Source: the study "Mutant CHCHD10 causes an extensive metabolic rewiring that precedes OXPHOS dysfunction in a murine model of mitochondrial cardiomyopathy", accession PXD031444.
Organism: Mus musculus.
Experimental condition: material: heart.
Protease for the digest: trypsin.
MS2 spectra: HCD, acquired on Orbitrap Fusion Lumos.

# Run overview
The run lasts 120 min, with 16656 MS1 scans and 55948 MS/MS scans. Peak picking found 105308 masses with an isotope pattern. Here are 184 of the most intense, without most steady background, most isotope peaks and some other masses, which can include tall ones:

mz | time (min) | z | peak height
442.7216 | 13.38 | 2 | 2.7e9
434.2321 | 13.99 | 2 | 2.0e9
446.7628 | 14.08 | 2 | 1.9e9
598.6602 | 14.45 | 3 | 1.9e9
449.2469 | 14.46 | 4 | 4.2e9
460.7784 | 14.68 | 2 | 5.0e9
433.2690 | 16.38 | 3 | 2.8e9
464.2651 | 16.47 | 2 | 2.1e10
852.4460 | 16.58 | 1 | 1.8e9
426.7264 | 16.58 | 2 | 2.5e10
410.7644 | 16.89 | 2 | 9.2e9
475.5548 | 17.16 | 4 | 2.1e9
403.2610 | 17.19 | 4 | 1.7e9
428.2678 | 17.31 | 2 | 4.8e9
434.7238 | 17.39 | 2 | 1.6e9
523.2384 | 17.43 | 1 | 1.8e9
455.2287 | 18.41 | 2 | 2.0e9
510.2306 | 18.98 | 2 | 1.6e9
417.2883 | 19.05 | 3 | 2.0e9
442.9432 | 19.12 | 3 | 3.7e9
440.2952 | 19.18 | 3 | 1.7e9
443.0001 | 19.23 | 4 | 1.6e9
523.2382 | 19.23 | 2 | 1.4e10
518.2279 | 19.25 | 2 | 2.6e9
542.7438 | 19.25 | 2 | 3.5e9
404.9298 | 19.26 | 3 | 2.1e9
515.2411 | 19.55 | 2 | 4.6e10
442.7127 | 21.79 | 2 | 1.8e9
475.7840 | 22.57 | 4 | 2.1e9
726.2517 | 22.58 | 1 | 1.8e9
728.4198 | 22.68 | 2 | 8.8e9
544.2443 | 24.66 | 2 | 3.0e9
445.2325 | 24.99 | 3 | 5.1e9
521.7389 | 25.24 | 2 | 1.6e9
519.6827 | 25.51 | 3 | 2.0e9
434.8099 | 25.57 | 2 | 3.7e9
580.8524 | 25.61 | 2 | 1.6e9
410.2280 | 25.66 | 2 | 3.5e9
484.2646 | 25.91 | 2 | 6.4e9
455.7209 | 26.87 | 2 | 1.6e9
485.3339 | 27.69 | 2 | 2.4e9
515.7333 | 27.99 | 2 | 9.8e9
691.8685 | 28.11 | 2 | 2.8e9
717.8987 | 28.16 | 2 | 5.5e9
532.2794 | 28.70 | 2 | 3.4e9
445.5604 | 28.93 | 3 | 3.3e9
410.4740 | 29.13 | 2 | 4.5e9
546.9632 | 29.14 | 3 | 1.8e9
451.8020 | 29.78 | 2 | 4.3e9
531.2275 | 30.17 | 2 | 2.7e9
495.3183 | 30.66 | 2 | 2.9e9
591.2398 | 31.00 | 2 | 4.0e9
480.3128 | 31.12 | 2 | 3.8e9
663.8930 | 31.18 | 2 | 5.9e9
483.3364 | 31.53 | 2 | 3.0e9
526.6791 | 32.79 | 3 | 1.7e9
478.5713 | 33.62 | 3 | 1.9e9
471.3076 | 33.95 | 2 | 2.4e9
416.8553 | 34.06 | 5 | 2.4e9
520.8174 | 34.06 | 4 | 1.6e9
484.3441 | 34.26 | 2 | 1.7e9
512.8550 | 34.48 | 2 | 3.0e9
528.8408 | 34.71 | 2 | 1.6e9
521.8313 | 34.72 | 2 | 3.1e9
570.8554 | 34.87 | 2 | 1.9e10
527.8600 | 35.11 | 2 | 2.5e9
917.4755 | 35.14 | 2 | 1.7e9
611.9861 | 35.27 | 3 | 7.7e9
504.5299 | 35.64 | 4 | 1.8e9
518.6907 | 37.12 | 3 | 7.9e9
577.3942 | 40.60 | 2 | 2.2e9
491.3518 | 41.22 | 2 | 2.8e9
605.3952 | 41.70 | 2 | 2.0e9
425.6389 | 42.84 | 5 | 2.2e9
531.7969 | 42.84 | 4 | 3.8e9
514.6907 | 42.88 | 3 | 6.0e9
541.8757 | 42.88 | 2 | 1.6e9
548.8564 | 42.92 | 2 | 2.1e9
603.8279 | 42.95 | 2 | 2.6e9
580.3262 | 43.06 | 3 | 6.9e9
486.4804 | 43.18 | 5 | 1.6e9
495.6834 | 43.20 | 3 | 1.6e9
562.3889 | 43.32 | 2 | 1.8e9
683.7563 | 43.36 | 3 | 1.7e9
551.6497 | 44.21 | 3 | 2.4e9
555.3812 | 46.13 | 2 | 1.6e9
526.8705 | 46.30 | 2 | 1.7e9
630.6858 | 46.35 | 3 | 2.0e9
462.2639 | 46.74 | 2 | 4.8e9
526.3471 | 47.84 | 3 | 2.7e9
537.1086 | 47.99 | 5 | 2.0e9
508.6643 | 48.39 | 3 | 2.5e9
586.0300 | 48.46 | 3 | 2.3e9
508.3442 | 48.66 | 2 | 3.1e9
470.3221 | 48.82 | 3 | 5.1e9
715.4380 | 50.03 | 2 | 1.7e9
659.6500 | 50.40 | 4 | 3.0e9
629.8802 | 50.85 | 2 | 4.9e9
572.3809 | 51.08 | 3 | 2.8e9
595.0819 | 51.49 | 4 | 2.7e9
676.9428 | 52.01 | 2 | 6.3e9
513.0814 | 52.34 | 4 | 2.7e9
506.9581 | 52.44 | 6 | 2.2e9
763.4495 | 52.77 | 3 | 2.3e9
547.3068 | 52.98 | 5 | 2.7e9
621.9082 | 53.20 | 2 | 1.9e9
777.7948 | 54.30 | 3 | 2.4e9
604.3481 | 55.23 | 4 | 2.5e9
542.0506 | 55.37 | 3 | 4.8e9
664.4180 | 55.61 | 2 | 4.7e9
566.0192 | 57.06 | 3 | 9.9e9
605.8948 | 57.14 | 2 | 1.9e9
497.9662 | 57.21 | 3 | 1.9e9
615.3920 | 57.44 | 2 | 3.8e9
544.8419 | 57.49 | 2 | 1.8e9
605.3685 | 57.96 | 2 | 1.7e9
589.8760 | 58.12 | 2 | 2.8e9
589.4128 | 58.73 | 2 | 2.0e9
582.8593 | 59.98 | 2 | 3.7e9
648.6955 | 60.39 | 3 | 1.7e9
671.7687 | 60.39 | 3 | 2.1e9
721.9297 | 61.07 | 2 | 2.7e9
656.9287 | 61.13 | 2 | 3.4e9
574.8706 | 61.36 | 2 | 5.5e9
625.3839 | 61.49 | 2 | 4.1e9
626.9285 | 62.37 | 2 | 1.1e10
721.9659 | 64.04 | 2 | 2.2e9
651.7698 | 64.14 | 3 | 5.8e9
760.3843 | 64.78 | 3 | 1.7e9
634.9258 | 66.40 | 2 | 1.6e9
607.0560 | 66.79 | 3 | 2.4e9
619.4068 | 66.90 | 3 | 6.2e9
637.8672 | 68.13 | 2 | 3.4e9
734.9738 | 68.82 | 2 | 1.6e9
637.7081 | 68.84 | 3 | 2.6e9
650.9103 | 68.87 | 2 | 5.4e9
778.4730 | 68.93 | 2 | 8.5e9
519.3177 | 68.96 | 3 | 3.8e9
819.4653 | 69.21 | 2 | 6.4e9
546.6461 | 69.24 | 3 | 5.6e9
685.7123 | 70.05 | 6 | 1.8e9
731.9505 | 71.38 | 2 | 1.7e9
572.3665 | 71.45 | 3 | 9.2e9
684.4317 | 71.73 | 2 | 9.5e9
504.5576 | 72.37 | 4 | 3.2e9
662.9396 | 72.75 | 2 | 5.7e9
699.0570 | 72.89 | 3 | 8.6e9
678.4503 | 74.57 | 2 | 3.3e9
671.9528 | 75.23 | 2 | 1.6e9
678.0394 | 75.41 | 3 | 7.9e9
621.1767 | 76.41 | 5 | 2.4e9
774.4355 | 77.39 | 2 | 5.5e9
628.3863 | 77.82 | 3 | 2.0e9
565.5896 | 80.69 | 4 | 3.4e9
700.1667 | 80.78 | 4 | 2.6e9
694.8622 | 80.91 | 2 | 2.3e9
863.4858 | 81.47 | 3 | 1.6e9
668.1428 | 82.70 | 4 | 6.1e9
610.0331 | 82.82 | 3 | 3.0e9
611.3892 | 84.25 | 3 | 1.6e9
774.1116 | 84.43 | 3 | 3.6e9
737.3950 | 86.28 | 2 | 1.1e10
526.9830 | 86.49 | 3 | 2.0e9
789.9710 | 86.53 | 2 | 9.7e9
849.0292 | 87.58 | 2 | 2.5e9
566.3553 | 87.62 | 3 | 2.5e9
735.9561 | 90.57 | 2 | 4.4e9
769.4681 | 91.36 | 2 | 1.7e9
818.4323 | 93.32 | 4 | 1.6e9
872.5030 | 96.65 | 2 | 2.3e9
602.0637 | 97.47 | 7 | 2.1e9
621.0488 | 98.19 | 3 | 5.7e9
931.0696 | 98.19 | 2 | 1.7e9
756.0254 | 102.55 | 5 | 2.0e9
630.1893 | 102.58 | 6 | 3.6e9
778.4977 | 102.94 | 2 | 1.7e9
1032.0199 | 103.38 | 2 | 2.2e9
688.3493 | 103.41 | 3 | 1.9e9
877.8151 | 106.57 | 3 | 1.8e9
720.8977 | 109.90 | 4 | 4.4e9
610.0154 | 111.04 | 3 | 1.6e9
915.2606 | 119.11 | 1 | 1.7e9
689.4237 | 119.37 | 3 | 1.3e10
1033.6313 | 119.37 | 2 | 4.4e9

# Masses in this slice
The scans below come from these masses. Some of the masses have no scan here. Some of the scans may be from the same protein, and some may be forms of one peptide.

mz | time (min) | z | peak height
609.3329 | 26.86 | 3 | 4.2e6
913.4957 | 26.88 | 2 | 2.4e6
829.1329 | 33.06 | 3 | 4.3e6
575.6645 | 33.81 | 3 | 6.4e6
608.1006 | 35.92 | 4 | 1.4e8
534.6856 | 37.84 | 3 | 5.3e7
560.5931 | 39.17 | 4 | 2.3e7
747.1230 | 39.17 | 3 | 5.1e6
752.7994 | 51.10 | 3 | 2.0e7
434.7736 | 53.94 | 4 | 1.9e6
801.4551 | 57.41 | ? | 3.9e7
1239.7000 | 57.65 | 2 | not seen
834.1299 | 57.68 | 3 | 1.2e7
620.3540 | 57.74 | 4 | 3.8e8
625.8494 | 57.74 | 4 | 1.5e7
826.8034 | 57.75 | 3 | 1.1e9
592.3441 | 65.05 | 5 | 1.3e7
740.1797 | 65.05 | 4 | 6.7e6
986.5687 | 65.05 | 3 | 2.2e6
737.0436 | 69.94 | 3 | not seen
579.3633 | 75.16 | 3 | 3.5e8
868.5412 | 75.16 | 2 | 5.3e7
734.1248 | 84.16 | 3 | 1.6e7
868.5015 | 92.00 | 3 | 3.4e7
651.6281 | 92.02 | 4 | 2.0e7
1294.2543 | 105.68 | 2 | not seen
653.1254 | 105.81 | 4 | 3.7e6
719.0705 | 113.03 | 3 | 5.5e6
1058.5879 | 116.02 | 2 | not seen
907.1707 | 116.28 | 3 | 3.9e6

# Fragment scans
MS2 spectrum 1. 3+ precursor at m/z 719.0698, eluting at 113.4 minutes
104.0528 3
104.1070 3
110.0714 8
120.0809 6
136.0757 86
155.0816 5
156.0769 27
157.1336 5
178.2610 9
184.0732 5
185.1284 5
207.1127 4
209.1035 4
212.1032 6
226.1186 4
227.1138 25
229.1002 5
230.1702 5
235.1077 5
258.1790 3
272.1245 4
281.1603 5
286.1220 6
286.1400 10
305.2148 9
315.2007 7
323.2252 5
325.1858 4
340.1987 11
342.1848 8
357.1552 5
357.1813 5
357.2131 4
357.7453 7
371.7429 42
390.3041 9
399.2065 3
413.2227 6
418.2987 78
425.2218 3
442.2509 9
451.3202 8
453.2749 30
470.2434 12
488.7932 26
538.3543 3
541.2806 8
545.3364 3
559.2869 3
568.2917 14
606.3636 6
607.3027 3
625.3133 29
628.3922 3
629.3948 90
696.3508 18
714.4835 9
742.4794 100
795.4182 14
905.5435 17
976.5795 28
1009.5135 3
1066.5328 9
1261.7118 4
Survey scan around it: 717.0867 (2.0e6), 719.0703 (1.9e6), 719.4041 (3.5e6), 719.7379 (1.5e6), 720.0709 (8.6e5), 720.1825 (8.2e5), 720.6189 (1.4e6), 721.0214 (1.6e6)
Annotated peaks:
y1	156.08
y2	227.11
y3	340.20
y5	568.29
y6	625.31
y7	696.35
y8	795.42
y10	1009.51
y11	1066.53
b1	418.30
b3	629.39
b4	742.48
b5	905.54
b6	976.58
b9	1261.71
y2-18	209.10
a1	390.30
a4	714.48
internal GP	155.08
internal AI-28	157.13
internal AI	185.13
internal YA-28	207.11
internal PN	212.10
internal AGP	226.12
internal PM	229.10
internal YA	235.11
internal GDV	272.12
internal GPM	286.12
internal IGD	286.14
internal PNI	325.19
internal PML	342.18
internal GPML	399.21
internal PMLA	413.22
internal PNIYA	559.29
imm M	104.05
imm H	110.07
imm Y	136.08
whole tag	305.21
Peptide matches:
1. [TMTpro]-IPNIYAIGDVVAGPMLAH, probability 99%
Source protein: Dihydrolipoyl dehydrogenase, mitochondrial (Dld, O08749)

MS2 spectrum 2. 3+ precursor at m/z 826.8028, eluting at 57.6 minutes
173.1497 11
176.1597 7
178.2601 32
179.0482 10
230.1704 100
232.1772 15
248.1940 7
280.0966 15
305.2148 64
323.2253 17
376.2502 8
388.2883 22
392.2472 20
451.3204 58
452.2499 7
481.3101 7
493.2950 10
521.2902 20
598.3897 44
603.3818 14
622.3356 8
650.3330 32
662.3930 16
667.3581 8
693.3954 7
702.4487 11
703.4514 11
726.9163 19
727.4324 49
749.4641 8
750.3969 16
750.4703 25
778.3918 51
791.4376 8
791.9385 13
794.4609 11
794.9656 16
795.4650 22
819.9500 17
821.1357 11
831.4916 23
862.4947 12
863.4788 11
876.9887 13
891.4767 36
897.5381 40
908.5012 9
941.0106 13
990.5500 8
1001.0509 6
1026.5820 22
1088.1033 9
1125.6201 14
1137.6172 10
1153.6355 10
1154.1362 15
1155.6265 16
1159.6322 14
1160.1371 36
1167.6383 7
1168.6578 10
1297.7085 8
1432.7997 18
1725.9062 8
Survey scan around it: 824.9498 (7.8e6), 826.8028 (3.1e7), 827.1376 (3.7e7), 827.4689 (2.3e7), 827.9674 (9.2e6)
Annotated peaks:
y1	451.32
y2	598.39
y3	727.43
y5	897.54
y6	1026.58
y7	1155.63
y8^2+	794.46
b1	392.25
b2	521.29
b3	650.33
b4	778.39
b5	891.48
b6^2+	662.39
b7^2+	726.92
b8^2+	791.44
b9^2+	819.95
b11^2+	941.01
y7-18	1137.62
a2	493.30
a3	622.34
a4	750.40
a5	863.48
precursor-17^3+	821.14
whole tag	305.21
b8^2+ iso1	791.94
y8^2+ iso1	794.97
y8^2+ iso2	795.47
Peptide matches:
1. [TMTpro]-SEEQLK[TMTpro]EEGIEFK[TMTpro], probability 99%
Source protein: Dihydrolipoyl dehydrogenase, mitochondrial (Dld, O08749)

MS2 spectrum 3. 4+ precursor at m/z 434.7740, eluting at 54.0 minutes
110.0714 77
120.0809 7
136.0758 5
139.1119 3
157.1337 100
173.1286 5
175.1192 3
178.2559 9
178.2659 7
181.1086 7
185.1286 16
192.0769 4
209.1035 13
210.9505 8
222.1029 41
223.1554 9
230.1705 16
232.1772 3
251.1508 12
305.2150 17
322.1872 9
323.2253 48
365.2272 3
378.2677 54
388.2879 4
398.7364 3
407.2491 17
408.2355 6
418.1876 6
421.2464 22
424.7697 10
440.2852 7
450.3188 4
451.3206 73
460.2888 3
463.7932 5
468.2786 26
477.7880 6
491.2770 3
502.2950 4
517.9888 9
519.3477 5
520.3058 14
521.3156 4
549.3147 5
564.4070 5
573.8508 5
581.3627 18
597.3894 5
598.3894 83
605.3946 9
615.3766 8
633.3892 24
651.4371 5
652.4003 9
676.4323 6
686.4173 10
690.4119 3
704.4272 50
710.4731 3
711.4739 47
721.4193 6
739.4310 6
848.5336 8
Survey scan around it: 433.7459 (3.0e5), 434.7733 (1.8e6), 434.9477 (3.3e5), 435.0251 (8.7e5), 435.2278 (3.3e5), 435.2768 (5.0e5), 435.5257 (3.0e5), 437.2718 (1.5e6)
Annotated peaks:
y1	451.32
y2	598.39
y3	711.47
y4	848.53
y4^2+	424.77
y5^2+	460.29
y8^2+	573.85
b5	704.43
y2-17	581.36
y9-18^2+	615.38
b5-18	686.42
a5	676.43
internal IAH	322.19
imm H	110.07
imm F	120.08
whole tag	305.22
Peptide matches:
1. [TMTpro]-ALTGGIAHLFK[TMTpro], probability 99%
Source protein: Dihydrolipoyl dehydrogenase, mitochondrial (Dld, O08749)

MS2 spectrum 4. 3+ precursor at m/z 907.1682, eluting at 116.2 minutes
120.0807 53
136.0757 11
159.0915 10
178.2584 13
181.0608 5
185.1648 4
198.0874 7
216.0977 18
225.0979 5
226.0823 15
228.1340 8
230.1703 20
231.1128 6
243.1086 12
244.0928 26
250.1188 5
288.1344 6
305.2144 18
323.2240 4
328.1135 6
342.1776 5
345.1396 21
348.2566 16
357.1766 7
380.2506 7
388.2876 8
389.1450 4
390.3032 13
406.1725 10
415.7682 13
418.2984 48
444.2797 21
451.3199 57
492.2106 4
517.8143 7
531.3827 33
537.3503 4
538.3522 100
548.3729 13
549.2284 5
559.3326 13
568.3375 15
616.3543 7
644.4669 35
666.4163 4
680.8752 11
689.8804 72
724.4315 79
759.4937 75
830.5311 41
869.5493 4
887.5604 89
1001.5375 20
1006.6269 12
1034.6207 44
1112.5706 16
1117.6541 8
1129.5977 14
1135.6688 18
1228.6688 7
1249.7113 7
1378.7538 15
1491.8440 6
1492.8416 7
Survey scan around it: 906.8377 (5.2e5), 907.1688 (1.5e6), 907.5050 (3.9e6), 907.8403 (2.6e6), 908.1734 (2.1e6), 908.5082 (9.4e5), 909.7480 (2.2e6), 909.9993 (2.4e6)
Annotated peaks:
y1	451.32
y2	538.35
y3	724.43
y5	1001.54
y6	1129.60
y7	1228.67
b1	418.30
b2	531.38
b3	644.47
b4	759.49
b5	830.53
b6	887.56
b7	1034.62
b8	1135.67
b9	1249.71
b10	1378.75
b11	1491.84
y6-17	1112.57
b6-18	869.55
b8-18	1117.65
a1	390.30
a7	1006.63
internal TN-18	198.09
internal TN	216.10
internal NE-18	226.08
internal VQ	228.13
internal QN	243.11
internal NE	244.09
internal VQN	342.18
internal TNE	345.14
internal NEL	357.18
internal QNY	406.17
internal FTNE	492.21
imm F	120.08
imm Y	136.08
imm W	159.09
whole tag	305.21
b11 iso1	1492.84
Peptide matches:
1. [TMTpro]-ILLDAGFTNELVQNYWSK[TMTpro], probability 99%
Source protein: Voltage-dependent calcium channel subunit alpha-2/delta-1 (Cacna2d1, O08532)

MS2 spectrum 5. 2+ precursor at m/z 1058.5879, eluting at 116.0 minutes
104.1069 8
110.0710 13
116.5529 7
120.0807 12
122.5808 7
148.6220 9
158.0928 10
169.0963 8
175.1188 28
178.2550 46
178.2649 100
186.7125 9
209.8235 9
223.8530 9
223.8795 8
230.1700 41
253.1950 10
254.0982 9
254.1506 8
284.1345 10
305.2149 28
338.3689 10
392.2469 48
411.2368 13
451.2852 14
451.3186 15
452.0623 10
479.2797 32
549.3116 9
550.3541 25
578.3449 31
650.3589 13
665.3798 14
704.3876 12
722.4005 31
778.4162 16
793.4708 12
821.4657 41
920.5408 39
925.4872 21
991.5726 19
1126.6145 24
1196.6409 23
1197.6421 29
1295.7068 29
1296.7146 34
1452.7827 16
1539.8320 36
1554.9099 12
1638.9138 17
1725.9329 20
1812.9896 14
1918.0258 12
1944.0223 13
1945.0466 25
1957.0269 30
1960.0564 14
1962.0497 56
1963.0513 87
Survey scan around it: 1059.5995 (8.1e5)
Annotated peaks:
y1	175.12
y5	549.31
y6	650.36
y8	778.42
y9	925.49
y12	1196.64
y13	1295.71
b1	392.25
b2	479.28
b3	578.34
b4	665.38
b5	722.40
b6	821.47
b7	920.54
b8	991.57
y1-17	158.09
b5-18	704.39
a2	451.29
a3	550.35
a6	793.47
imm F	120.08
whole tag	305.21
y12 iso1	1197.64
y13 iso1	1296.71
Peptide matches:
1. [TMTpro]-SSVSGVVATVFGATGFLGR, probability 99%
Source protein: NADH dehydrogenase [ubiquinone] 1 alpha subcomplex subunit 9, mitochondrial (Ndufa9, Q9DC69)

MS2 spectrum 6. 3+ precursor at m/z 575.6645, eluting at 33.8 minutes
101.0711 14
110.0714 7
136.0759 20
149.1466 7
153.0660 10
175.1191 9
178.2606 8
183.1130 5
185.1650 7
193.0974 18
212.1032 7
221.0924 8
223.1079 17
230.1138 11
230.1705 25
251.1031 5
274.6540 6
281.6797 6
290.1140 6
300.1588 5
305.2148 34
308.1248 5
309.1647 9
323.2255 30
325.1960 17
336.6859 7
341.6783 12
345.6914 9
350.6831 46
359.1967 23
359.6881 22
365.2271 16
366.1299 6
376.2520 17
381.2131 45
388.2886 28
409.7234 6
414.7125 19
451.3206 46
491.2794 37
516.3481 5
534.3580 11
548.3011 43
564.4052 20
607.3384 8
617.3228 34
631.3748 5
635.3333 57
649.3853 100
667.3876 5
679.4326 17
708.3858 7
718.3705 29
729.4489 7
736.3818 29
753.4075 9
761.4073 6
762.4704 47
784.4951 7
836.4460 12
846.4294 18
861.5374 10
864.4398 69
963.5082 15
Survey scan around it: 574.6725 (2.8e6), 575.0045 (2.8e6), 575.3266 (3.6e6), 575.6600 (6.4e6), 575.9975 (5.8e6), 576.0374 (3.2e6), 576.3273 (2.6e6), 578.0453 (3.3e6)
Annotated peaks:
y1	451.32
y2	534.36
y3	649.39
y3^2+	325.20
y4	762.47
y5	861.54
b1	376.25
b2	491.28
b3	548.30
b4	635.33
b5	736.38
b6	864.44
b7	963.51
y2-18	516.35
y3-18	631.37
b4-18	617.32
b5-18	718.37
b6-18	846.43
a4	607.34
a5	708.39
a6	836.45
internal TQ-18	212.10
internal TQ	230.11
imm Q	101.07
whole tag	305.21
Peptide matches:
1. [TMTpro]-ADGSTQVIDT[Dehydrated]K[TMTpro], probability 85%
2. [TMTpro]-ADGSTQVID[Dehydrated]TK[TMTpro], probability 5%
Source protein: Dihydrolipoyl dehydrogenase, mitochondrial (Dld, O08749)

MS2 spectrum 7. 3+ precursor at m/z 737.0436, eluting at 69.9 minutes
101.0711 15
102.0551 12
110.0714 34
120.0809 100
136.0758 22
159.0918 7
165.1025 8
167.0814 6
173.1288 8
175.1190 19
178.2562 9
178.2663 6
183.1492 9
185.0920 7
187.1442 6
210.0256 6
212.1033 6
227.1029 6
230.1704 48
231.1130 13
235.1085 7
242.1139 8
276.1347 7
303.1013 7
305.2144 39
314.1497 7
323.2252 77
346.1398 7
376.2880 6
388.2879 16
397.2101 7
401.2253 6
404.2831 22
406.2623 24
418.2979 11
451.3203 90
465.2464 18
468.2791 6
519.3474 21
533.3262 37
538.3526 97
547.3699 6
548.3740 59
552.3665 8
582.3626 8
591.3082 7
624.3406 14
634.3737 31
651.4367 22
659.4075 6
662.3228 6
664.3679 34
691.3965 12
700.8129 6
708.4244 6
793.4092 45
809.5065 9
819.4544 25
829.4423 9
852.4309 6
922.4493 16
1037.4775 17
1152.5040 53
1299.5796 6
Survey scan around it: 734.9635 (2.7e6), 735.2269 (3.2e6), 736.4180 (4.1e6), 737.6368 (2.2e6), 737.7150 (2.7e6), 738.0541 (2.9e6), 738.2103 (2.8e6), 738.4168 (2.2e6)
Annotated peaks:
y1	451.32
y2	538.35
y3	651.44
y5	809.51
b1	404.28
b2	533.33
b3	664.37
b4	793.41
b5	922.45
b6	1037.48
b7	1152.50
b8	1299.58
a1	376.29
imm E	102.06
imm F	120.08
whole tag	305.21
Peptide matches:
1. [TMTpro]-VEMEEDDFTASLSK[TMTpro], probability 99%
Source protein: Voltage-dependent calcium channel subunit alpha-2/delta-1 (Cacna2d1, O08532)

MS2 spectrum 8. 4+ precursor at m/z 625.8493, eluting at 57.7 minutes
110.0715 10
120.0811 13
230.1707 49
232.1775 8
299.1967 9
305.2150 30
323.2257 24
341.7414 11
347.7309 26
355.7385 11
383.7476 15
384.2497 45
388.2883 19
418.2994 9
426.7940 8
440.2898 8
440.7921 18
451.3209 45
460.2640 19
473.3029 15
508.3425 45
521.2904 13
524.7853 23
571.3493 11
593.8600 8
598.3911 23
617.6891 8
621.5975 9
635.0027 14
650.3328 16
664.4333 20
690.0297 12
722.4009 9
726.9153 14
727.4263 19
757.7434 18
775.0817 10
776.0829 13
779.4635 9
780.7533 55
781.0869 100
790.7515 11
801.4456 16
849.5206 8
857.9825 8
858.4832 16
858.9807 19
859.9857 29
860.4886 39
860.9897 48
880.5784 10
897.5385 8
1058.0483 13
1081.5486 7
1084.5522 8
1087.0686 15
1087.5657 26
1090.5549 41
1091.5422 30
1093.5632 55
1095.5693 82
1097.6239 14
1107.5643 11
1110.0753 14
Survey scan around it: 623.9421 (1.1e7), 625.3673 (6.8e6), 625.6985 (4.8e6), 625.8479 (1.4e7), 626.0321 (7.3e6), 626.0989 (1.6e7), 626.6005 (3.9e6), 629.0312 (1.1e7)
Annotated peaks:
y1	451.32
y2	598.39
y3	727.43
y5	897.54
y6^2+	524.79
y10^3+	617.69
b2	521.29
b3	650.33
b7^2+	726.92
precursor-17^4+	621.60
imm F	120.08
whole tag	305.22
Peptide matches:
1. [TMTpro]-SEEQLK[TMTpro]EEGIEFK[TMTpro] + a sodium ion in place of a proton (+21.982 Da) (site open), probability 40%
Source protein: Dihydrolipoyl dehydrogenase, mitochondrial (Dld, O08749), if the peptide is right

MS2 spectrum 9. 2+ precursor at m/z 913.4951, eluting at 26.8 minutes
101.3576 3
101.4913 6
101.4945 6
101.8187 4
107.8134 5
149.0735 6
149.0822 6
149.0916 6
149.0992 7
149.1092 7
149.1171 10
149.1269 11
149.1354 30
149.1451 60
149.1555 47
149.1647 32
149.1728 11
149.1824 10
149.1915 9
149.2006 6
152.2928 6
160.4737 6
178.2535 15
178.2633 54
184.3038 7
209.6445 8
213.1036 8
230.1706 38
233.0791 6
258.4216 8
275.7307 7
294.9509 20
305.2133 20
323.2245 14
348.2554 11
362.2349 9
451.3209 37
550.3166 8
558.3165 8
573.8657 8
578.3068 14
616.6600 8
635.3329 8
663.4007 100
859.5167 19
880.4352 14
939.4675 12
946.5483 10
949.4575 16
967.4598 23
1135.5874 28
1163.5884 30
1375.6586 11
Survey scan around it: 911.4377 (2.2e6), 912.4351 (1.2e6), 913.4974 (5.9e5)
Annotated peaks:
y1	451.32
y3	663.40
y5	859.52
y6	946.55
b1	362.23
b3	578.31
b4	635.33
b7	880.44
b8	967.46
b10	1163.59
b12	1375.66
b8-18	949.46
a3	550.32
a8	939.47
a10	1135.59
whole tag	305.21
Peptide matches:
1. [TMTpro]-GSEGSGTSPVPDK[TMTpro], probability 99%
Source protein: Small ribosomal subunit protein uS2m (Mrps2, Q924T2)

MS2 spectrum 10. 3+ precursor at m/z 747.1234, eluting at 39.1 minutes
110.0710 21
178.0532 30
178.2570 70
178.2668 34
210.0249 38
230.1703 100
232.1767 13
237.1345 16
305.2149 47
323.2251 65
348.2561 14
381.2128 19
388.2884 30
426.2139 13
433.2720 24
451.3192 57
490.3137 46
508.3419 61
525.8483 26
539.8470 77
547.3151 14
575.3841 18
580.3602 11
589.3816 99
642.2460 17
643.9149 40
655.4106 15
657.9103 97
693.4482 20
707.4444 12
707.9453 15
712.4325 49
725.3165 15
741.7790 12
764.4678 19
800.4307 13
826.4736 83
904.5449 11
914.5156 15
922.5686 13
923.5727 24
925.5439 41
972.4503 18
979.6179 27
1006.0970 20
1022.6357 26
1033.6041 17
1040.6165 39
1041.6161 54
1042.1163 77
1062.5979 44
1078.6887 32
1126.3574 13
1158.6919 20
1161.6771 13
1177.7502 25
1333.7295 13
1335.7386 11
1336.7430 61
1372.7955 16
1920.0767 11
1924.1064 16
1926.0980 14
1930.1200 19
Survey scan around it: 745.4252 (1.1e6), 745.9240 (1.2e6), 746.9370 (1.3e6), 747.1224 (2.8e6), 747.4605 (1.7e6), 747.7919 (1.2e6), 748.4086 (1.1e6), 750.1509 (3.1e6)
Annotated peaks:
y1	451.32
y2	508.34
y3	655.41
y4	712.43
y5	826.47
y6	925.54
y7	1062.60
y8	1161.68
b1	433.27
b2	547.32
b3	979.62
b3^2+	490.31
b4	1078.69
b4^2+	539.85
b5	1177.75
b5^2+	589.38
b6^2+	657.91
b7^2+	707.44
b8^2+	764.47
internal VH	237.13
imm H	110.07
whole tag	305.21
b7^2+ iso1	707.95
Peptide matches:
1. [TMTpro]-QNK[TMTpro]VVHVNGFGK[TMTpro], probability 99%
Source protein: Dihydrolipoyl dehydrogenase, mitochondrial (Dld, O08749)

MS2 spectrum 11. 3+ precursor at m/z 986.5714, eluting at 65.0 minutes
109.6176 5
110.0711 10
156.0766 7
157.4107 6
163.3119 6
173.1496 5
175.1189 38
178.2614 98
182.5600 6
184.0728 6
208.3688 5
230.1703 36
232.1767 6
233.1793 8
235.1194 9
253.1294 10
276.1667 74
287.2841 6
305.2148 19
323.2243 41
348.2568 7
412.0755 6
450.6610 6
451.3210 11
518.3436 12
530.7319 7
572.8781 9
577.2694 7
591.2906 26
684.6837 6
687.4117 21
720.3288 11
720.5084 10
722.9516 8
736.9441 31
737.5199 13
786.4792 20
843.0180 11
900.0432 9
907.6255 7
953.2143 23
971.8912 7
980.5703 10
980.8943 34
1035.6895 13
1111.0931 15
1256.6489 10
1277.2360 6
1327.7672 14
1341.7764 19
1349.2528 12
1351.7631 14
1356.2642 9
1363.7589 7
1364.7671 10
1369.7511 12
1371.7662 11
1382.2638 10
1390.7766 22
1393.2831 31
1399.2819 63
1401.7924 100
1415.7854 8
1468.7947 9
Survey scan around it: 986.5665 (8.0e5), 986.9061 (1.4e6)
Annotated peaks:
y1	175.12
y2	276.17
y4	591.29
y5	720.33
y19^2+	1111.09
b1	737.52
b3	907.63
b4	1035.69
b4^2+	518.34
b7^2+	687.41
b8^2+	736.94
b9^2+	786.48
b10^2+	843.02
b11^2+	900.04
b17^2+	1277.24
b18^2+	1341.78
y10-17	1256.65
y12-17	1468.79
precursor-18^3+	980.57
precursor-17^3+	980.89
imm H	110.07
whole tag	305.21
Peptide matches:
1. [TMTpro]-K[TMTpro]AVQHSNVVINLIGREWETR, probability 99%
Source protein: NADH dehydrogenase [ubiquinone] 1 alpha subcomplex subunit 9, mitochondrial (Ndufa9, Q9DC69)

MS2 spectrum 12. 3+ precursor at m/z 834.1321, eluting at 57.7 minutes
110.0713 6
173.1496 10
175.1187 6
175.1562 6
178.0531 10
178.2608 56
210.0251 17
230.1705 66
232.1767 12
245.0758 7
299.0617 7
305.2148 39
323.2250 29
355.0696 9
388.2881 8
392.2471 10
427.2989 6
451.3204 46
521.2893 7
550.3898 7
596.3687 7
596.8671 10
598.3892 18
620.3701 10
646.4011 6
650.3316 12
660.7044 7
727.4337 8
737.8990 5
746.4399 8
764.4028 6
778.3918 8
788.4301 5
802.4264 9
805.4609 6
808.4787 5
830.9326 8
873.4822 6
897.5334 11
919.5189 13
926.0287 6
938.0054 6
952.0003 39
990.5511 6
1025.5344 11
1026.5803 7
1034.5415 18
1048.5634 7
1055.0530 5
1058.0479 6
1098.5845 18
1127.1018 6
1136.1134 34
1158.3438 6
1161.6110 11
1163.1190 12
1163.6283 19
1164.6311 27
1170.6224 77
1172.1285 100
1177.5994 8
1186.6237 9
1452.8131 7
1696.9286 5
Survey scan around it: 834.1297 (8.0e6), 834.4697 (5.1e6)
Relative to scan 2, this peptide measures about 21.99 Da heavier. Shared peaks include that scan's b1, b2, b3, b4, y1, y2, y3 and y5. Shifted by that mass, divided by the ion's charge: scan 2's b8^2+ to 802.43, b9^2+ to 830.93, b11^2+ to 952.00, y6 to 1048.56, y7 to 1177.60.
Annotated peaks:
y1	451.32
y2	598.39
y3	727.43
y5	897.53
y6	1048.56
y7	1177.60
y8^2+	805.46
y10^2+	926.03
y11^2+	990.55
y11^3+	660.70
b1	392.25
b2	521.29
b3	650.33
b4	778.39
b7	1452.81
b8^2+	802.43
b9^2+	830.93
b11^2+	952.00
b12^2+	1025.53
whole tag	305.21
Peptide matches:
1. [TMTpro]-SEEQLK[TMTpro]EEGIEFK[TMTpro] plus a sodium ion in place of a proton (+21.982 Da), site not determined, probability 90%
Source protein: Dihydrolipoyl dehydrogenase, mitochondrial (Dld, O08749)

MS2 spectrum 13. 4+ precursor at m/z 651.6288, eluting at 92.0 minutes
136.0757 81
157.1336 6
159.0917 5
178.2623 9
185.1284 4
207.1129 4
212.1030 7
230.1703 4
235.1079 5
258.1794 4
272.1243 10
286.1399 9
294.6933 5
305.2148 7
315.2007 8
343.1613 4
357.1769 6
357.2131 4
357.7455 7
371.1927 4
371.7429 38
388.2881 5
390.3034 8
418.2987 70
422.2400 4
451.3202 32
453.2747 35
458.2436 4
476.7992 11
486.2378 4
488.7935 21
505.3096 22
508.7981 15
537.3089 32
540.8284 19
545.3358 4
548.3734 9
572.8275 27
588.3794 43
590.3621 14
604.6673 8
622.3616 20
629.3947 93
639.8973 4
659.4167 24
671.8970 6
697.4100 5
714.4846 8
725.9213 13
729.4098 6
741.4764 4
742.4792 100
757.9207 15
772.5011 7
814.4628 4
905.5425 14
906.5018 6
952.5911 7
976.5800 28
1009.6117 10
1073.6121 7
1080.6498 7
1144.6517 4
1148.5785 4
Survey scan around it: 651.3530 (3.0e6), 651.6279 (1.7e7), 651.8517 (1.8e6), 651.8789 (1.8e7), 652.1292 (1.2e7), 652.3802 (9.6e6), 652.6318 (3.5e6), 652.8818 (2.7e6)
Compared with scan 1, the neutral mass is about 448.30 Da heavier. Shared peaks include that scan's b1, b3, b4, b5 and b6. Shifted by that mass: scan 1's y6 to 1073.61 (y7 here), y7 to 1144.65 (y8 here).
Annotated peaks:
y1	451.32
y2	588.38
y2^2+	294.69
y3	659.42
y4	772.50
y6^2+	508.80
y7	1073.61
y7^2+	537.31
y8	1144.65
y8^2+	572.83
y9^2+	622.36
y10^2+	671.90
y11^2+	729.41
y12^2+	757.92
y13^2+	814.46
b1	418.30
b3	629.39
b4	742.48
b5	905.54
b6	976.58
y6-64	952.59
y6-64^2+	476.80
y7-64	1009.61
y7-64^2+	505.31
y8-64	1080.65
y8-64^2+	540.83
y9-64^2+	590.36
y10-64^2+	639.90
y11-64^2+	697.41
y12-64^2+	725.92
a1	390.30
a4	714.48
internal AI-28	157.13
internal AI	185.13
internal YA-28	207.11
internal PN	212.10
internal YA	235.11
internal GDV	272.12
internal IGD	286.14
internal AIGD	357.18
internal GDVV	371.19
imm Y	136.08
whole tag	305.21
Peptide matches:
1. [TMTpro]-IPNIYAIGDVVAGPM[Oxidation]LAHK[TMTpro], probability 99%
Source protein: Dihydrolipoyl dehydrogenase, mitochondrial (Dld, O08749)

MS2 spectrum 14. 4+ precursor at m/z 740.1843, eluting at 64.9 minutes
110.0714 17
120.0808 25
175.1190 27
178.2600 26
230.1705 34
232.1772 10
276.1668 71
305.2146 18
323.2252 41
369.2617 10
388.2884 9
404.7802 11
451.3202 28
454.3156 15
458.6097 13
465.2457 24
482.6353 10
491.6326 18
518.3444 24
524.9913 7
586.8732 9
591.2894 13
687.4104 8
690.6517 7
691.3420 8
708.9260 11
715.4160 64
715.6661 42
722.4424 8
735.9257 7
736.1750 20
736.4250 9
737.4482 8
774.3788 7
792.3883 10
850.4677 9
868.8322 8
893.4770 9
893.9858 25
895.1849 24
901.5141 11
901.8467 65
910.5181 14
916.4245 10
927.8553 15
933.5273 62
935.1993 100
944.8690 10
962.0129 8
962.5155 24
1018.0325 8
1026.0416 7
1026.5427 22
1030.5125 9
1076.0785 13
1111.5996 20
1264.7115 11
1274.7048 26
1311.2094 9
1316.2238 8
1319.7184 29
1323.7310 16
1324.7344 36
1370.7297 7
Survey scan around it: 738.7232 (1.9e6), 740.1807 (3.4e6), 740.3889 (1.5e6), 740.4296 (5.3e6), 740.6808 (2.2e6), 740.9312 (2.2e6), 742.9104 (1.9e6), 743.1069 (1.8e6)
The same neutral mass as scan 11, in a different charge state and at about the same time. Recurring here: scan 11's b4^2+, b7^2+, y1, y2 and y4.
Annotated peaks:
y1	175.12
y2	276.17
y4	591.29
y15^2+	893.48
y16^2+	962.01
y17^2+	1026.04
b1^2+	369.26
b2^2+	404.78
b3^2+	454.32
b4^2+	518.34
b5^2+	586.87
b7^2+	687.41
b7^3+	458.61
b8^3+	491.63
y7-17	916.42
precursor-17^4+	735.93
imm H	110.07
whole tag	305.21
precursor-17^4+ iso1	736.18
precursor-17^4+ iso2	736.43
Peptide matches:
1. [TMTpro]-K[TMTpro]AVQHSNVVINLIGREWETR, probability 90%
Source protein: NADH dehydrogenase [ubiquinone] 1 alpha subcomplex subunit 9, mitochondrial (Ndufa9, Q9DC69)

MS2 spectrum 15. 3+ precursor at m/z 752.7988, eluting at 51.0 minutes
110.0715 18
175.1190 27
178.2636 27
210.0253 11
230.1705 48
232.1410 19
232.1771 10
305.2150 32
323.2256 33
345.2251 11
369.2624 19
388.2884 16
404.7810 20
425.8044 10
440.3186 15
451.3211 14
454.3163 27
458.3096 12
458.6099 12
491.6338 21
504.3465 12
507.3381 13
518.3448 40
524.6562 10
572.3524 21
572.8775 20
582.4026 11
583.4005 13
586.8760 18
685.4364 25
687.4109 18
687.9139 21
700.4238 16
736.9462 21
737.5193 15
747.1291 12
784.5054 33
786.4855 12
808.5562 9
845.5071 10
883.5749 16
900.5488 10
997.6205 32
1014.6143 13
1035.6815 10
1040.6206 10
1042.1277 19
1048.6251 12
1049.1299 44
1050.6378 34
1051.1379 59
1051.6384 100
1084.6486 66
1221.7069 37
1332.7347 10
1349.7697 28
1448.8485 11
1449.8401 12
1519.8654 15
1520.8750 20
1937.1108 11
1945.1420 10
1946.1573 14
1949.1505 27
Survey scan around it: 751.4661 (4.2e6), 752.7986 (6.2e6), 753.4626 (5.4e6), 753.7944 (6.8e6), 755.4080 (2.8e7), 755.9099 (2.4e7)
Compared with scan 11, this peptide measures about 701.32 Da lighter. Recurring here: that scan's b1, b4, b4^2+, b7^2+, b8^2+, b9^2+ and y1.
Annotated peaks:
y1	175.12
y2	232.14
y3	345.23
y4	458.31
y5	572.35
y6	685.44
y7	784.51
y8	883.57
y9	997.62
y10	1084.65
y11	1221.71
y12	1349.77
y13	1448.85
y14	1519.87
b1	737.52
b1^2+	369.26
b2	808.56
b2^2+	404.78
b3^2+	454.32
b4	1035.68
b4^2+	518.34
b5^2+	586.88
b7^2+	687.41
b8^2+	736.95
b9^2+	786.49
y12-17	1332.73
precursor-17^3+	747.13
imm H	110.07
whole tag	305.22
b7^2+ iso1	687.91
y13 iso1	1449.84
y14 iso1	1520.88
Peptide matches:
1. [TMTpro]-K[TMTpro]AVQHSNVVINLIGR, probability 99%
Source protein: NADH dehydrogenase [ubiquinone] 1 alpha subcomplex subunit 9, mitochondrial (Ndufa9, Q9DC69)

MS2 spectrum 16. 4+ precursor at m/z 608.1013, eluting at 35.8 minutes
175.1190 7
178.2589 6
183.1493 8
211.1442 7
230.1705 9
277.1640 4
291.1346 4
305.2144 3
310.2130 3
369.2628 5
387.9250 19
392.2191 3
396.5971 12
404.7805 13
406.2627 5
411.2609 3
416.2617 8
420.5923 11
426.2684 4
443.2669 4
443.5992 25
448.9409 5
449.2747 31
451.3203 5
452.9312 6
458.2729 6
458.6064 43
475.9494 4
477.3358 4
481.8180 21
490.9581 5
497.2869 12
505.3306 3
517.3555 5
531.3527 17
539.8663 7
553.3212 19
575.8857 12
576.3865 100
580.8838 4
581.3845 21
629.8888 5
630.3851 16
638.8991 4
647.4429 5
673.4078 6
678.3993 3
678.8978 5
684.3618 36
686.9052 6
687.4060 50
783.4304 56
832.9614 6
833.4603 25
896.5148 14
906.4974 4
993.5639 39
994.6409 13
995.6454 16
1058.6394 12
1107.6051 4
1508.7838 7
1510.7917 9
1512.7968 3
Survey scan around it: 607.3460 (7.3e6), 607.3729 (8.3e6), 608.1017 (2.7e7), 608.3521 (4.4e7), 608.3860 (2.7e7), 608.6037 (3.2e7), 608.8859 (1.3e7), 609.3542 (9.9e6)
Annotated peaks: -
Peptide matches: no reliable match

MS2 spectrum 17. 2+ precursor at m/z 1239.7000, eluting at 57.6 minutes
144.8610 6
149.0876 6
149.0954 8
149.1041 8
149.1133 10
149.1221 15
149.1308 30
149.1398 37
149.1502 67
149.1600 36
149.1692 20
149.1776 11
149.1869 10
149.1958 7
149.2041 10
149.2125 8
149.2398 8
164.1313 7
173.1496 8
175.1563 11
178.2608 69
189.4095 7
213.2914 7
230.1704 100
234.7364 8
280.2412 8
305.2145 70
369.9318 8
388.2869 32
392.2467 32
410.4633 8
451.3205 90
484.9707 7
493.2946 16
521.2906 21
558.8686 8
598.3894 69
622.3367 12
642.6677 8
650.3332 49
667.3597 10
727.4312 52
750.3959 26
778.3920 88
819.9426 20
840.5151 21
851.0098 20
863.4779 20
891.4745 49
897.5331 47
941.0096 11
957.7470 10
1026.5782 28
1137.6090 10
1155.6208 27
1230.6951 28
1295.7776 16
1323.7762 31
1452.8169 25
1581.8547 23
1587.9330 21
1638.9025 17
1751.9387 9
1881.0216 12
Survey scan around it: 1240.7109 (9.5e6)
Same neutral mass as scan 2, in a different charge state and at about the same time. Shared peaks include that scan's b9^2+, b11^2+, y1, y2, y3, y5, y6 and y7.
Annotated peaks:
y1	451.32
y2	598.39
y3	727.43
y4	840.52
y5	897.53
y6	1026.58
y7	1155.62
y8	1587.93
y9^2+	851.01
b1	392.25
b2	521.29
b3	650.33
b4	778.39
b5	891.47
b6	1323.78
b7	1452.82
b8	1581.85
b9	1638.90
b9^2+	819.94
b11	1881.02
b11^2+	941.01
y7-18	1137.61
a2	493.29
a3	622.34
a4	750.40
a5	863.48
a6	1295.78
precursor-18^2+	1230.70
whole tag	305.21
Peptide matches:
1. [TMTpro]-SEEQLK[TMTpro]EEGIEFK[TMTpro], probability 99%
Source protein: Dihydrolipoyl dehydrogenase, mitochondrial (Dld, O08749)

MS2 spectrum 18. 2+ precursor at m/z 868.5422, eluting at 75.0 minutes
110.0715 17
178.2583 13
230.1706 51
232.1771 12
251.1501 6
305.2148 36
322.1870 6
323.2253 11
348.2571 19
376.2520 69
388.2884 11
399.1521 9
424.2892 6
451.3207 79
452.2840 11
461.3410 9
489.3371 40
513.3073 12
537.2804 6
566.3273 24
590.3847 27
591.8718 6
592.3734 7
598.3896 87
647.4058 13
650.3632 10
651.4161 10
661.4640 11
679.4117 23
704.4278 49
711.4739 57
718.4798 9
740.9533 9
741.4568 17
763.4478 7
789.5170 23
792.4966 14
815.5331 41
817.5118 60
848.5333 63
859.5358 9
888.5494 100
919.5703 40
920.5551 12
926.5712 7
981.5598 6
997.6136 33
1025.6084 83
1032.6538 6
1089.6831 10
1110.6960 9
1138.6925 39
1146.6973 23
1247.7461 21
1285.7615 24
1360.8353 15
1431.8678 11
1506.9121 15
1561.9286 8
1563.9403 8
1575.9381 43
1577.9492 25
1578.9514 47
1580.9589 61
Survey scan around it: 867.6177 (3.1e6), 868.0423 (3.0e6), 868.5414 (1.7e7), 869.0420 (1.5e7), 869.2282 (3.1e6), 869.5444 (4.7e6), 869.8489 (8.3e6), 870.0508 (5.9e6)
Same neutral mass as scan 3, in a different charge state, but 21 min later. Shared peaks include that scan's b5, y1, y2, y3 and y4.
Annotated peaks:
y1	451.32
y2	598.39
y3	711.47
y4	848.53
y5	919.57
y6	1032.65
y7	1089.68
y8	1146.70
y9	1247.75
y10	1360.84
b1	376.25
b2	489.34
b3	590.38
b4	647.41
b5	704.43
b6	817.51
b7	888.55
b8	1025.61
b8^2+	513.31
b9	1138.69
b10	1285.76
a1	348.26
a2	461.34
a6	789.52
a8	997.61
a9	1110.70
precursor-18^2+	859.54
internal HL	251.15
internal IAH	322.19
imm H	110.07
whole tag	305.21
Peptide matches:
1. [TMTpro]-ALTGGIAHLFK[TMTpro], probability 99%
Source protein: Dihydrolipoyl dehydrogenase, mitochondrial (Dld, O08749)
Likely co-fragmented peptide: [TMTpro]-FNIIQPGPIK[TMTpro], charge 2, m/z 868.04; its peaks: b2 566.33, b3 679.41, y4 718.48, b4 792.50, y5 815.53, b5 920.56

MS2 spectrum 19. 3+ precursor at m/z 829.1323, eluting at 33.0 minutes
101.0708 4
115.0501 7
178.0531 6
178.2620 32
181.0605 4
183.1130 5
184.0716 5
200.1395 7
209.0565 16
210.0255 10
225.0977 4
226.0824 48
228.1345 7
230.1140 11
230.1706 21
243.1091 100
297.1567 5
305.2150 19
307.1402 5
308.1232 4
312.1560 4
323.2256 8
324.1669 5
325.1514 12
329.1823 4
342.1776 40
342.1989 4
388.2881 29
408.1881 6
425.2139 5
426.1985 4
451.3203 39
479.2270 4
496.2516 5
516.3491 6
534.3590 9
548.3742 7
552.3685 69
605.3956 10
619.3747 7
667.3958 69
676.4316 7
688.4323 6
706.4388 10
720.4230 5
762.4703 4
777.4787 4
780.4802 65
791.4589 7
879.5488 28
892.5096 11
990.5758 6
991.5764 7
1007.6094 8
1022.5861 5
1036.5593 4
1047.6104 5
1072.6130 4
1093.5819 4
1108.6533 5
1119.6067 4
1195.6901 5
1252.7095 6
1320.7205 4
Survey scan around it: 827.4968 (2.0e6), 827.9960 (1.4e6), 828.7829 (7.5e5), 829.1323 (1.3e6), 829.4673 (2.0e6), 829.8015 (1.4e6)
Annotated peaks:
y1	451.32
y2	552.37
y3	667.40
y4	780.48
y5	879.55
y6	1007.61
y7	1108.65
y8	1195.69
y9	1252.71
y15^2+	1072.61
b2	243.11
b3	342.18
b7	1047.61
y2-18	534.36
y4-18	762.47
y6-17	990.58
b2-18	225.10
b2-17	226.08
b3-18	324.17
b3-17	325.15
b4-18	425.21
b4-17	426.20
b5-18	496.25
internal QV-28	200.14
internal QV	228.13
internal TQ	230.11
internal QVT	329.18
internal ATK[TMTpro]	605.40
internal K[TMTpro]AD	619.37
internal ATK[TMTpro]A	676.43
internal TATK[TMTpro]	706.44
internal TK[TMTpro]AD	720.42
imm Q	101.07
whole tag	305.22
y6-17 iso1	991.58
Peptide matches:
1. NQVTATK[TMTpro]ADGSTQVIDTK[TMTpro], probability 99%
Source protein: Dihydrolipoyl dehydrogenase, mitochondrial (Dld, O08749)

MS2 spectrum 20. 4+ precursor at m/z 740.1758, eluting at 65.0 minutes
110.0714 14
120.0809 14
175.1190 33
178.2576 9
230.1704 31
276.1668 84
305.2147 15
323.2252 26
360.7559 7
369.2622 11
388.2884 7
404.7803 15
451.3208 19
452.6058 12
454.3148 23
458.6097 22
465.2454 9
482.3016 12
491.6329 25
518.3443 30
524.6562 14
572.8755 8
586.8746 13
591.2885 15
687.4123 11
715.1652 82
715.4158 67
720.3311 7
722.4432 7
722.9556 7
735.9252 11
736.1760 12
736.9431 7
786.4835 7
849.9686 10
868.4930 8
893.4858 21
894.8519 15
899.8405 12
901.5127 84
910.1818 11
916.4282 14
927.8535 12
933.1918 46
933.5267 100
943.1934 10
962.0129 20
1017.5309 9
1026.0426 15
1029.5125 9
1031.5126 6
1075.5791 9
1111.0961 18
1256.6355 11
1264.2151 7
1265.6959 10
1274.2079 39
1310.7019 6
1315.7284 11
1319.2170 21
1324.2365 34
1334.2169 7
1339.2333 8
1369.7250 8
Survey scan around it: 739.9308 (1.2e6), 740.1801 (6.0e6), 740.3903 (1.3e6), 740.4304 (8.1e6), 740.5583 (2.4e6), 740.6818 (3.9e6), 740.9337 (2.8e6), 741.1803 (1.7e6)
Same neutral mass as scan 11, in a different charge state and at about the same time. Recurring here: scan 11's b7^2+, b8^2+, b9^2+, y1, y2, y4, y5 and y19^2+.
Annotated peaks:
y1	175.12
y2	276.17
y4	591.29
y5	720.33
y14^2+	849.97
y15^2+	893.49
y16^2+	962.01
y17^2+	1026.04
y18^2+	1075.58
y19^2+	1111.10
b1^2+	369.26
b2^2+	404.78
b3^2+	454.31
b4^2+	518.34
b5^2+	586.87
b7^2+	687.41
b7^3+	458.61
b8^2+	736.94
b8^3+	491.63
b9^2+	786.48
b9^3+	524.66
b18^3+	894.85
y7-17	916.43
y8-17	1029.51
y10-17	1256.64
y11-17	1369.73
y17-17^2+	1017.53
precursor-17^4+	735.93
imm H	110.07
whole tag	305.21
precursor-17^4+ iso1	736.18
Peptide matches:
1. [TMTpro]-K[TMTpro]AVQHSNVVINLIGREWETR, probability 90%
Source protein: NADH dehydrogenase [ubiquinone] 1 alpha subcomplex subunit 9, mitochondrial (Ndufa9, Q9DC69)

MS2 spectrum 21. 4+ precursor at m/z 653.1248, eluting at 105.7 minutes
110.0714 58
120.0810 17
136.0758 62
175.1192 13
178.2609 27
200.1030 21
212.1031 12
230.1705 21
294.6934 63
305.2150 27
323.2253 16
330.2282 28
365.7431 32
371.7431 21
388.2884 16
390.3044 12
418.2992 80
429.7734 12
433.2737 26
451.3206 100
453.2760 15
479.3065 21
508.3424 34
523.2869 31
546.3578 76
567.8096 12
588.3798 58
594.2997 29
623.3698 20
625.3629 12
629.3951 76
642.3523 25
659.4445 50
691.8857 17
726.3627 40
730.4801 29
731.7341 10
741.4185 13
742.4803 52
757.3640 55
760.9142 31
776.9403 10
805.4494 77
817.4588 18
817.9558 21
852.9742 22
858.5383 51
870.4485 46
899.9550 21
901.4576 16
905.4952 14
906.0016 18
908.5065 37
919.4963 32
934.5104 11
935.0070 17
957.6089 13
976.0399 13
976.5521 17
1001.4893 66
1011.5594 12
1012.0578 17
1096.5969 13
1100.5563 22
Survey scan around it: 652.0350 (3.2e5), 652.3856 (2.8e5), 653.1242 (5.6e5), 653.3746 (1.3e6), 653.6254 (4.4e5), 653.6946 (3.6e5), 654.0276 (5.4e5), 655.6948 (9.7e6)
Annotated peaks:
y1	451.32
y2	588.38
y2^2+	294.69
y12^2+	760.91
y13^2+	817.46
y14^2+	852.97
y15^2+	934.51
y18^2+	1096.60
b1	418.30
b3	629.40
b4	742.48
a1	390.30
imm H	110.07
imm Y	136.08
whole tag	305.22
y13^2+ iso1	817.96
y15^2+ iso1	935.01
Peptide matches:
1. [TMTpro]-IPNIYAIGDVVAGPMLAHK[TMTpro] and a sodium ion in place of a proton (+21.982 Da), position not fixed by the fragments, probability 40%
Source protein: Dihydrolipoyl dehydrogenase, mitochondrial (Dld, O08749), if the peptide is right

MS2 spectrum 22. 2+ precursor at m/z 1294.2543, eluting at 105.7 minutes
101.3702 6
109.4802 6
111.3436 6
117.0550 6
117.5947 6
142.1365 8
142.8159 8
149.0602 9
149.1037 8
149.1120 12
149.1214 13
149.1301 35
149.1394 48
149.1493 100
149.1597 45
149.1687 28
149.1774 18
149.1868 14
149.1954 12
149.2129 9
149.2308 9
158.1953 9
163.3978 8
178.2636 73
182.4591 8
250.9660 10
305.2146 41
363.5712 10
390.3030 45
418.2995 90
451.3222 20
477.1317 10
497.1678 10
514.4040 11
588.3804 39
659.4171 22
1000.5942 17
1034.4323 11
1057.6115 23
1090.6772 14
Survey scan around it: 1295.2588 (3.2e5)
Relative to scan 13, the neutral mass is about 15.99 Da lighter. Recurring here: scan 13's b1, y1, y2 and y3. Moved by the same mass: scan 13's y7 to 1057.61.
Annotated peaks:
y1	451.32
y2	588.38
y3	659.42
y6	1000.59
y7	1057.61
b1	418.30
a1	390.30
whole tag	305.21
Peptide matches:
1. [TMTpro]-IPNIYAIGDVVAGPMLAHK[TMTpro], probability 90%
Source protein: Dihydrolipoyl dehydrogenase, mitochondrial (Dld, O08749)

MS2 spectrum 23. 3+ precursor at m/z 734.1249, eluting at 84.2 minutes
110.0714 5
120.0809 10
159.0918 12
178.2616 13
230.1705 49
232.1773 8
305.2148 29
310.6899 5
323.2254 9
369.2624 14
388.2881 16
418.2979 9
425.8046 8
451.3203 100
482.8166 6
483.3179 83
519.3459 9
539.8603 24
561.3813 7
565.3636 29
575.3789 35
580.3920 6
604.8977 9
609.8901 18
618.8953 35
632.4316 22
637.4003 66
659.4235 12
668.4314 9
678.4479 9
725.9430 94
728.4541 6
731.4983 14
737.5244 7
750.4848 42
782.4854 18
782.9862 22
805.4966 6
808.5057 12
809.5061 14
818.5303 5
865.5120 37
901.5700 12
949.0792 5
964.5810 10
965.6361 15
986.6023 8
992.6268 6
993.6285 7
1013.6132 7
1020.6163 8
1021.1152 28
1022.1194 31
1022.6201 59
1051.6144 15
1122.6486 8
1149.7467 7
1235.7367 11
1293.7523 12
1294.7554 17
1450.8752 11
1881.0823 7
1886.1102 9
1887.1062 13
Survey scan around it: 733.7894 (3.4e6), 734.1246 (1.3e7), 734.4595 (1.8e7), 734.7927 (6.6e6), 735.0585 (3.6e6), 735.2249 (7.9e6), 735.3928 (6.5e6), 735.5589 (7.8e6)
Annotated peaks:
y1	451.32
y2	637.40
y3	750.48
y4	865.51
y5	964.58
y6	1051.61
y7	1122.65
y8	1235.74
b1	737.52
b1^2+	369.26
b2^2+	425.80
b3	965.64
b3^2+	483.32
b4^2+	539.86
b5	1149.75
b5^2+	575.38
b6^2+	618.90
b7^2+	668.43
b8	1450.88
b8^2+	725.94
b9^2+	782.49
y2-17^2+	310.69
b6-18^2+	609.89
b7-18^2+	659.42
precursor-17^3+	728.45
imm W	159.09
whole tag	305.21
b9^2+ iso1	782.99
Peptide matches:
1. [TMTpro]-K[TMTpro]LDLASVDLWK[TMTpro], probability 99%
Source protein: Cerebral dopamine neurotrophic factor (Cdnf, Q8CC36)

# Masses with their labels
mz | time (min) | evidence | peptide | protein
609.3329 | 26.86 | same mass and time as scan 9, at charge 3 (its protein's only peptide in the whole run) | [TMTpro]-GSEGSGTSPVPDK[TMTpro] | Mrps2 (rests on one peptide)
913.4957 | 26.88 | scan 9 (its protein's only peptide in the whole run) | [TMTpro]-GSEGSGTSPVPDK[TMTpro] | Mrps2 (rests on one peptide)
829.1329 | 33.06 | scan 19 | NQVTATK[TMTpro]ADGSTQVIDTK[TMTpro] | Dld
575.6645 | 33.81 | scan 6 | [TMTpro]-ADGSTQVIDT[Dehydrated]K[TMTpro] (site uncertain) | Dld
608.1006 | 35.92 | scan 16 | not assigned | -
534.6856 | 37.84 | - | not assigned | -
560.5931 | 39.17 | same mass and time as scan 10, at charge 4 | [TMTpro]-QNK[TMTpro]VVHVNGFGK[TMTpro] | Dld
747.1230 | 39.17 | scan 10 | [TMTpro]-QNK[TMTpro]VVHVNGFGK[TMTpro] | Dld
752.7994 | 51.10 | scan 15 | [TMTpro]-K[TMTpro]AVQHSNVVINLIGR | Ndufa9
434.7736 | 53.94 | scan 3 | [TMTpro]-ALTGGIAHLFK[TMTpro] | Dld
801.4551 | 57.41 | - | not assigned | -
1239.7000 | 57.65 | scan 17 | [TMTpro]-SEEQLK[TMTpro]EEGIEFK[TMTpro] | Dld
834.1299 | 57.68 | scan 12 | [TMTpro]-SEEQLK[TMTpro]EEGIEFK[TMTpro] with a sodium ion in place of a proton (+21.982 Da); the site is not settled | Dld
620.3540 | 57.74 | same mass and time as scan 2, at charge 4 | [TMTpro]-SEEQLK[TMTpro]EEGIEFK[TMTpro] | Dld
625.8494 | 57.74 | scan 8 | [TMTpro]-SEEQLK[TMTpro]EEGIEFK[TMTpro] + a sodium ion in place of a proton (+21.982 Da) (site open) (only a guess) | Dld, if the peptide is right
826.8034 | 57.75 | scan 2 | [TMTpro]-SEEQLK[TMTpro]EEGIEFK[TMTpro] | Dld
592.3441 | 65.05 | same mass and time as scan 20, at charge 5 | [TMTpro]-K[TMTpro]AVQHSNVVINLIGREWETR | Ndufa9
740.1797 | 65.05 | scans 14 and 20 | [TMTpro]-K[TMTpro]AVQHSNVVINLIGREWETR | Ndufa9
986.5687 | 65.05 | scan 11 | [TMTpro]-K[TMTpro]AVQHSNVVINLIGREWETR | Ndufa9
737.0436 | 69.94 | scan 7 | [TMTpro]-VEMEEDDFTASLSK[TMTpro] | Cacna2d1
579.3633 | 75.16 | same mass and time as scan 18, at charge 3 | [TMTpro]-ALTGGIAHLFK[TMTpro] | Dld
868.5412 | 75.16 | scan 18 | [TMTpro]-ALTGGIAHLFK[TMTpro] | Dld
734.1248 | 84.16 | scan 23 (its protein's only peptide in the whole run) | [TMTpro]-K[TMTpro]LDLASVDLWK[TMTpro] | Cdnf (rests on one peptide)
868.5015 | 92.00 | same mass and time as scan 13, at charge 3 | [TMTpro]-IPNIYAIGDVVAGPM[Oxidation]LAHK[TMTpro] | Dld
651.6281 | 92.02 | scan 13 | [TMTpro]-IPNIYAIGDVVAGPM[Oxidation]LAHK[TMTpro] | Dld
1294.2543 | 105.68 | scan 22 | [TMTpro]-IPNIYAIGDVVAGPMLAHK[TMTpro] | Dld
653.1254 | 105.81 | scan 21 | [TMTpro]-IPNIYAIGDVVAGPMLAHK[TMTpro], carrying a sodium ion in place of a proton (+21.982 Da) at an undetermined site (only a guess) | Dld, if the peptide is right
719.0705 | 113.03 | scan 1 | [TMTpro]-IPNIYAIGDVVAGPMLAH | Dld
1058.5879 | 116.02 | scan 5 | [TMTpro]-SSVSGVVATVFGATGFLGR | Ndufa9
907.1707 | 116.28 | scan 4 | [TMTpro]-ILLDAGFTNELVQNYWSK[TMTpro] | Cacna2d1

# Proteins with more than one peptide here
- Scans 1, 2, 3, 6, 10, 12, 13, 17, 18, 19 and 22: 7 peptides of Dihydrolipoyl dehydrogenase, mitochondrial (Dld, O08749). These scans cover residues 133-155, 160-177, 347-365 and 405-417 of its 509 residues. Scans 8 and 21 may belong here too.
- Scans 4 and 7: 2 peptides of Voltage-dependent calcium channel subunit alpha-2/delta-1 (Cacna2d1, O08532). These scans cover residues 705-722 and 958-971 of its 1103 residues.
- Scans 5, 11, 14, 15 and 20: 3 peptides of NADH dehydrogenase [ubiquinone] 1 alpha subcomplex subunit 9, mitochondrial (Ndufa9, Q9DC69). These scans cover residues 49-67 and 118-137 of its 377 residues.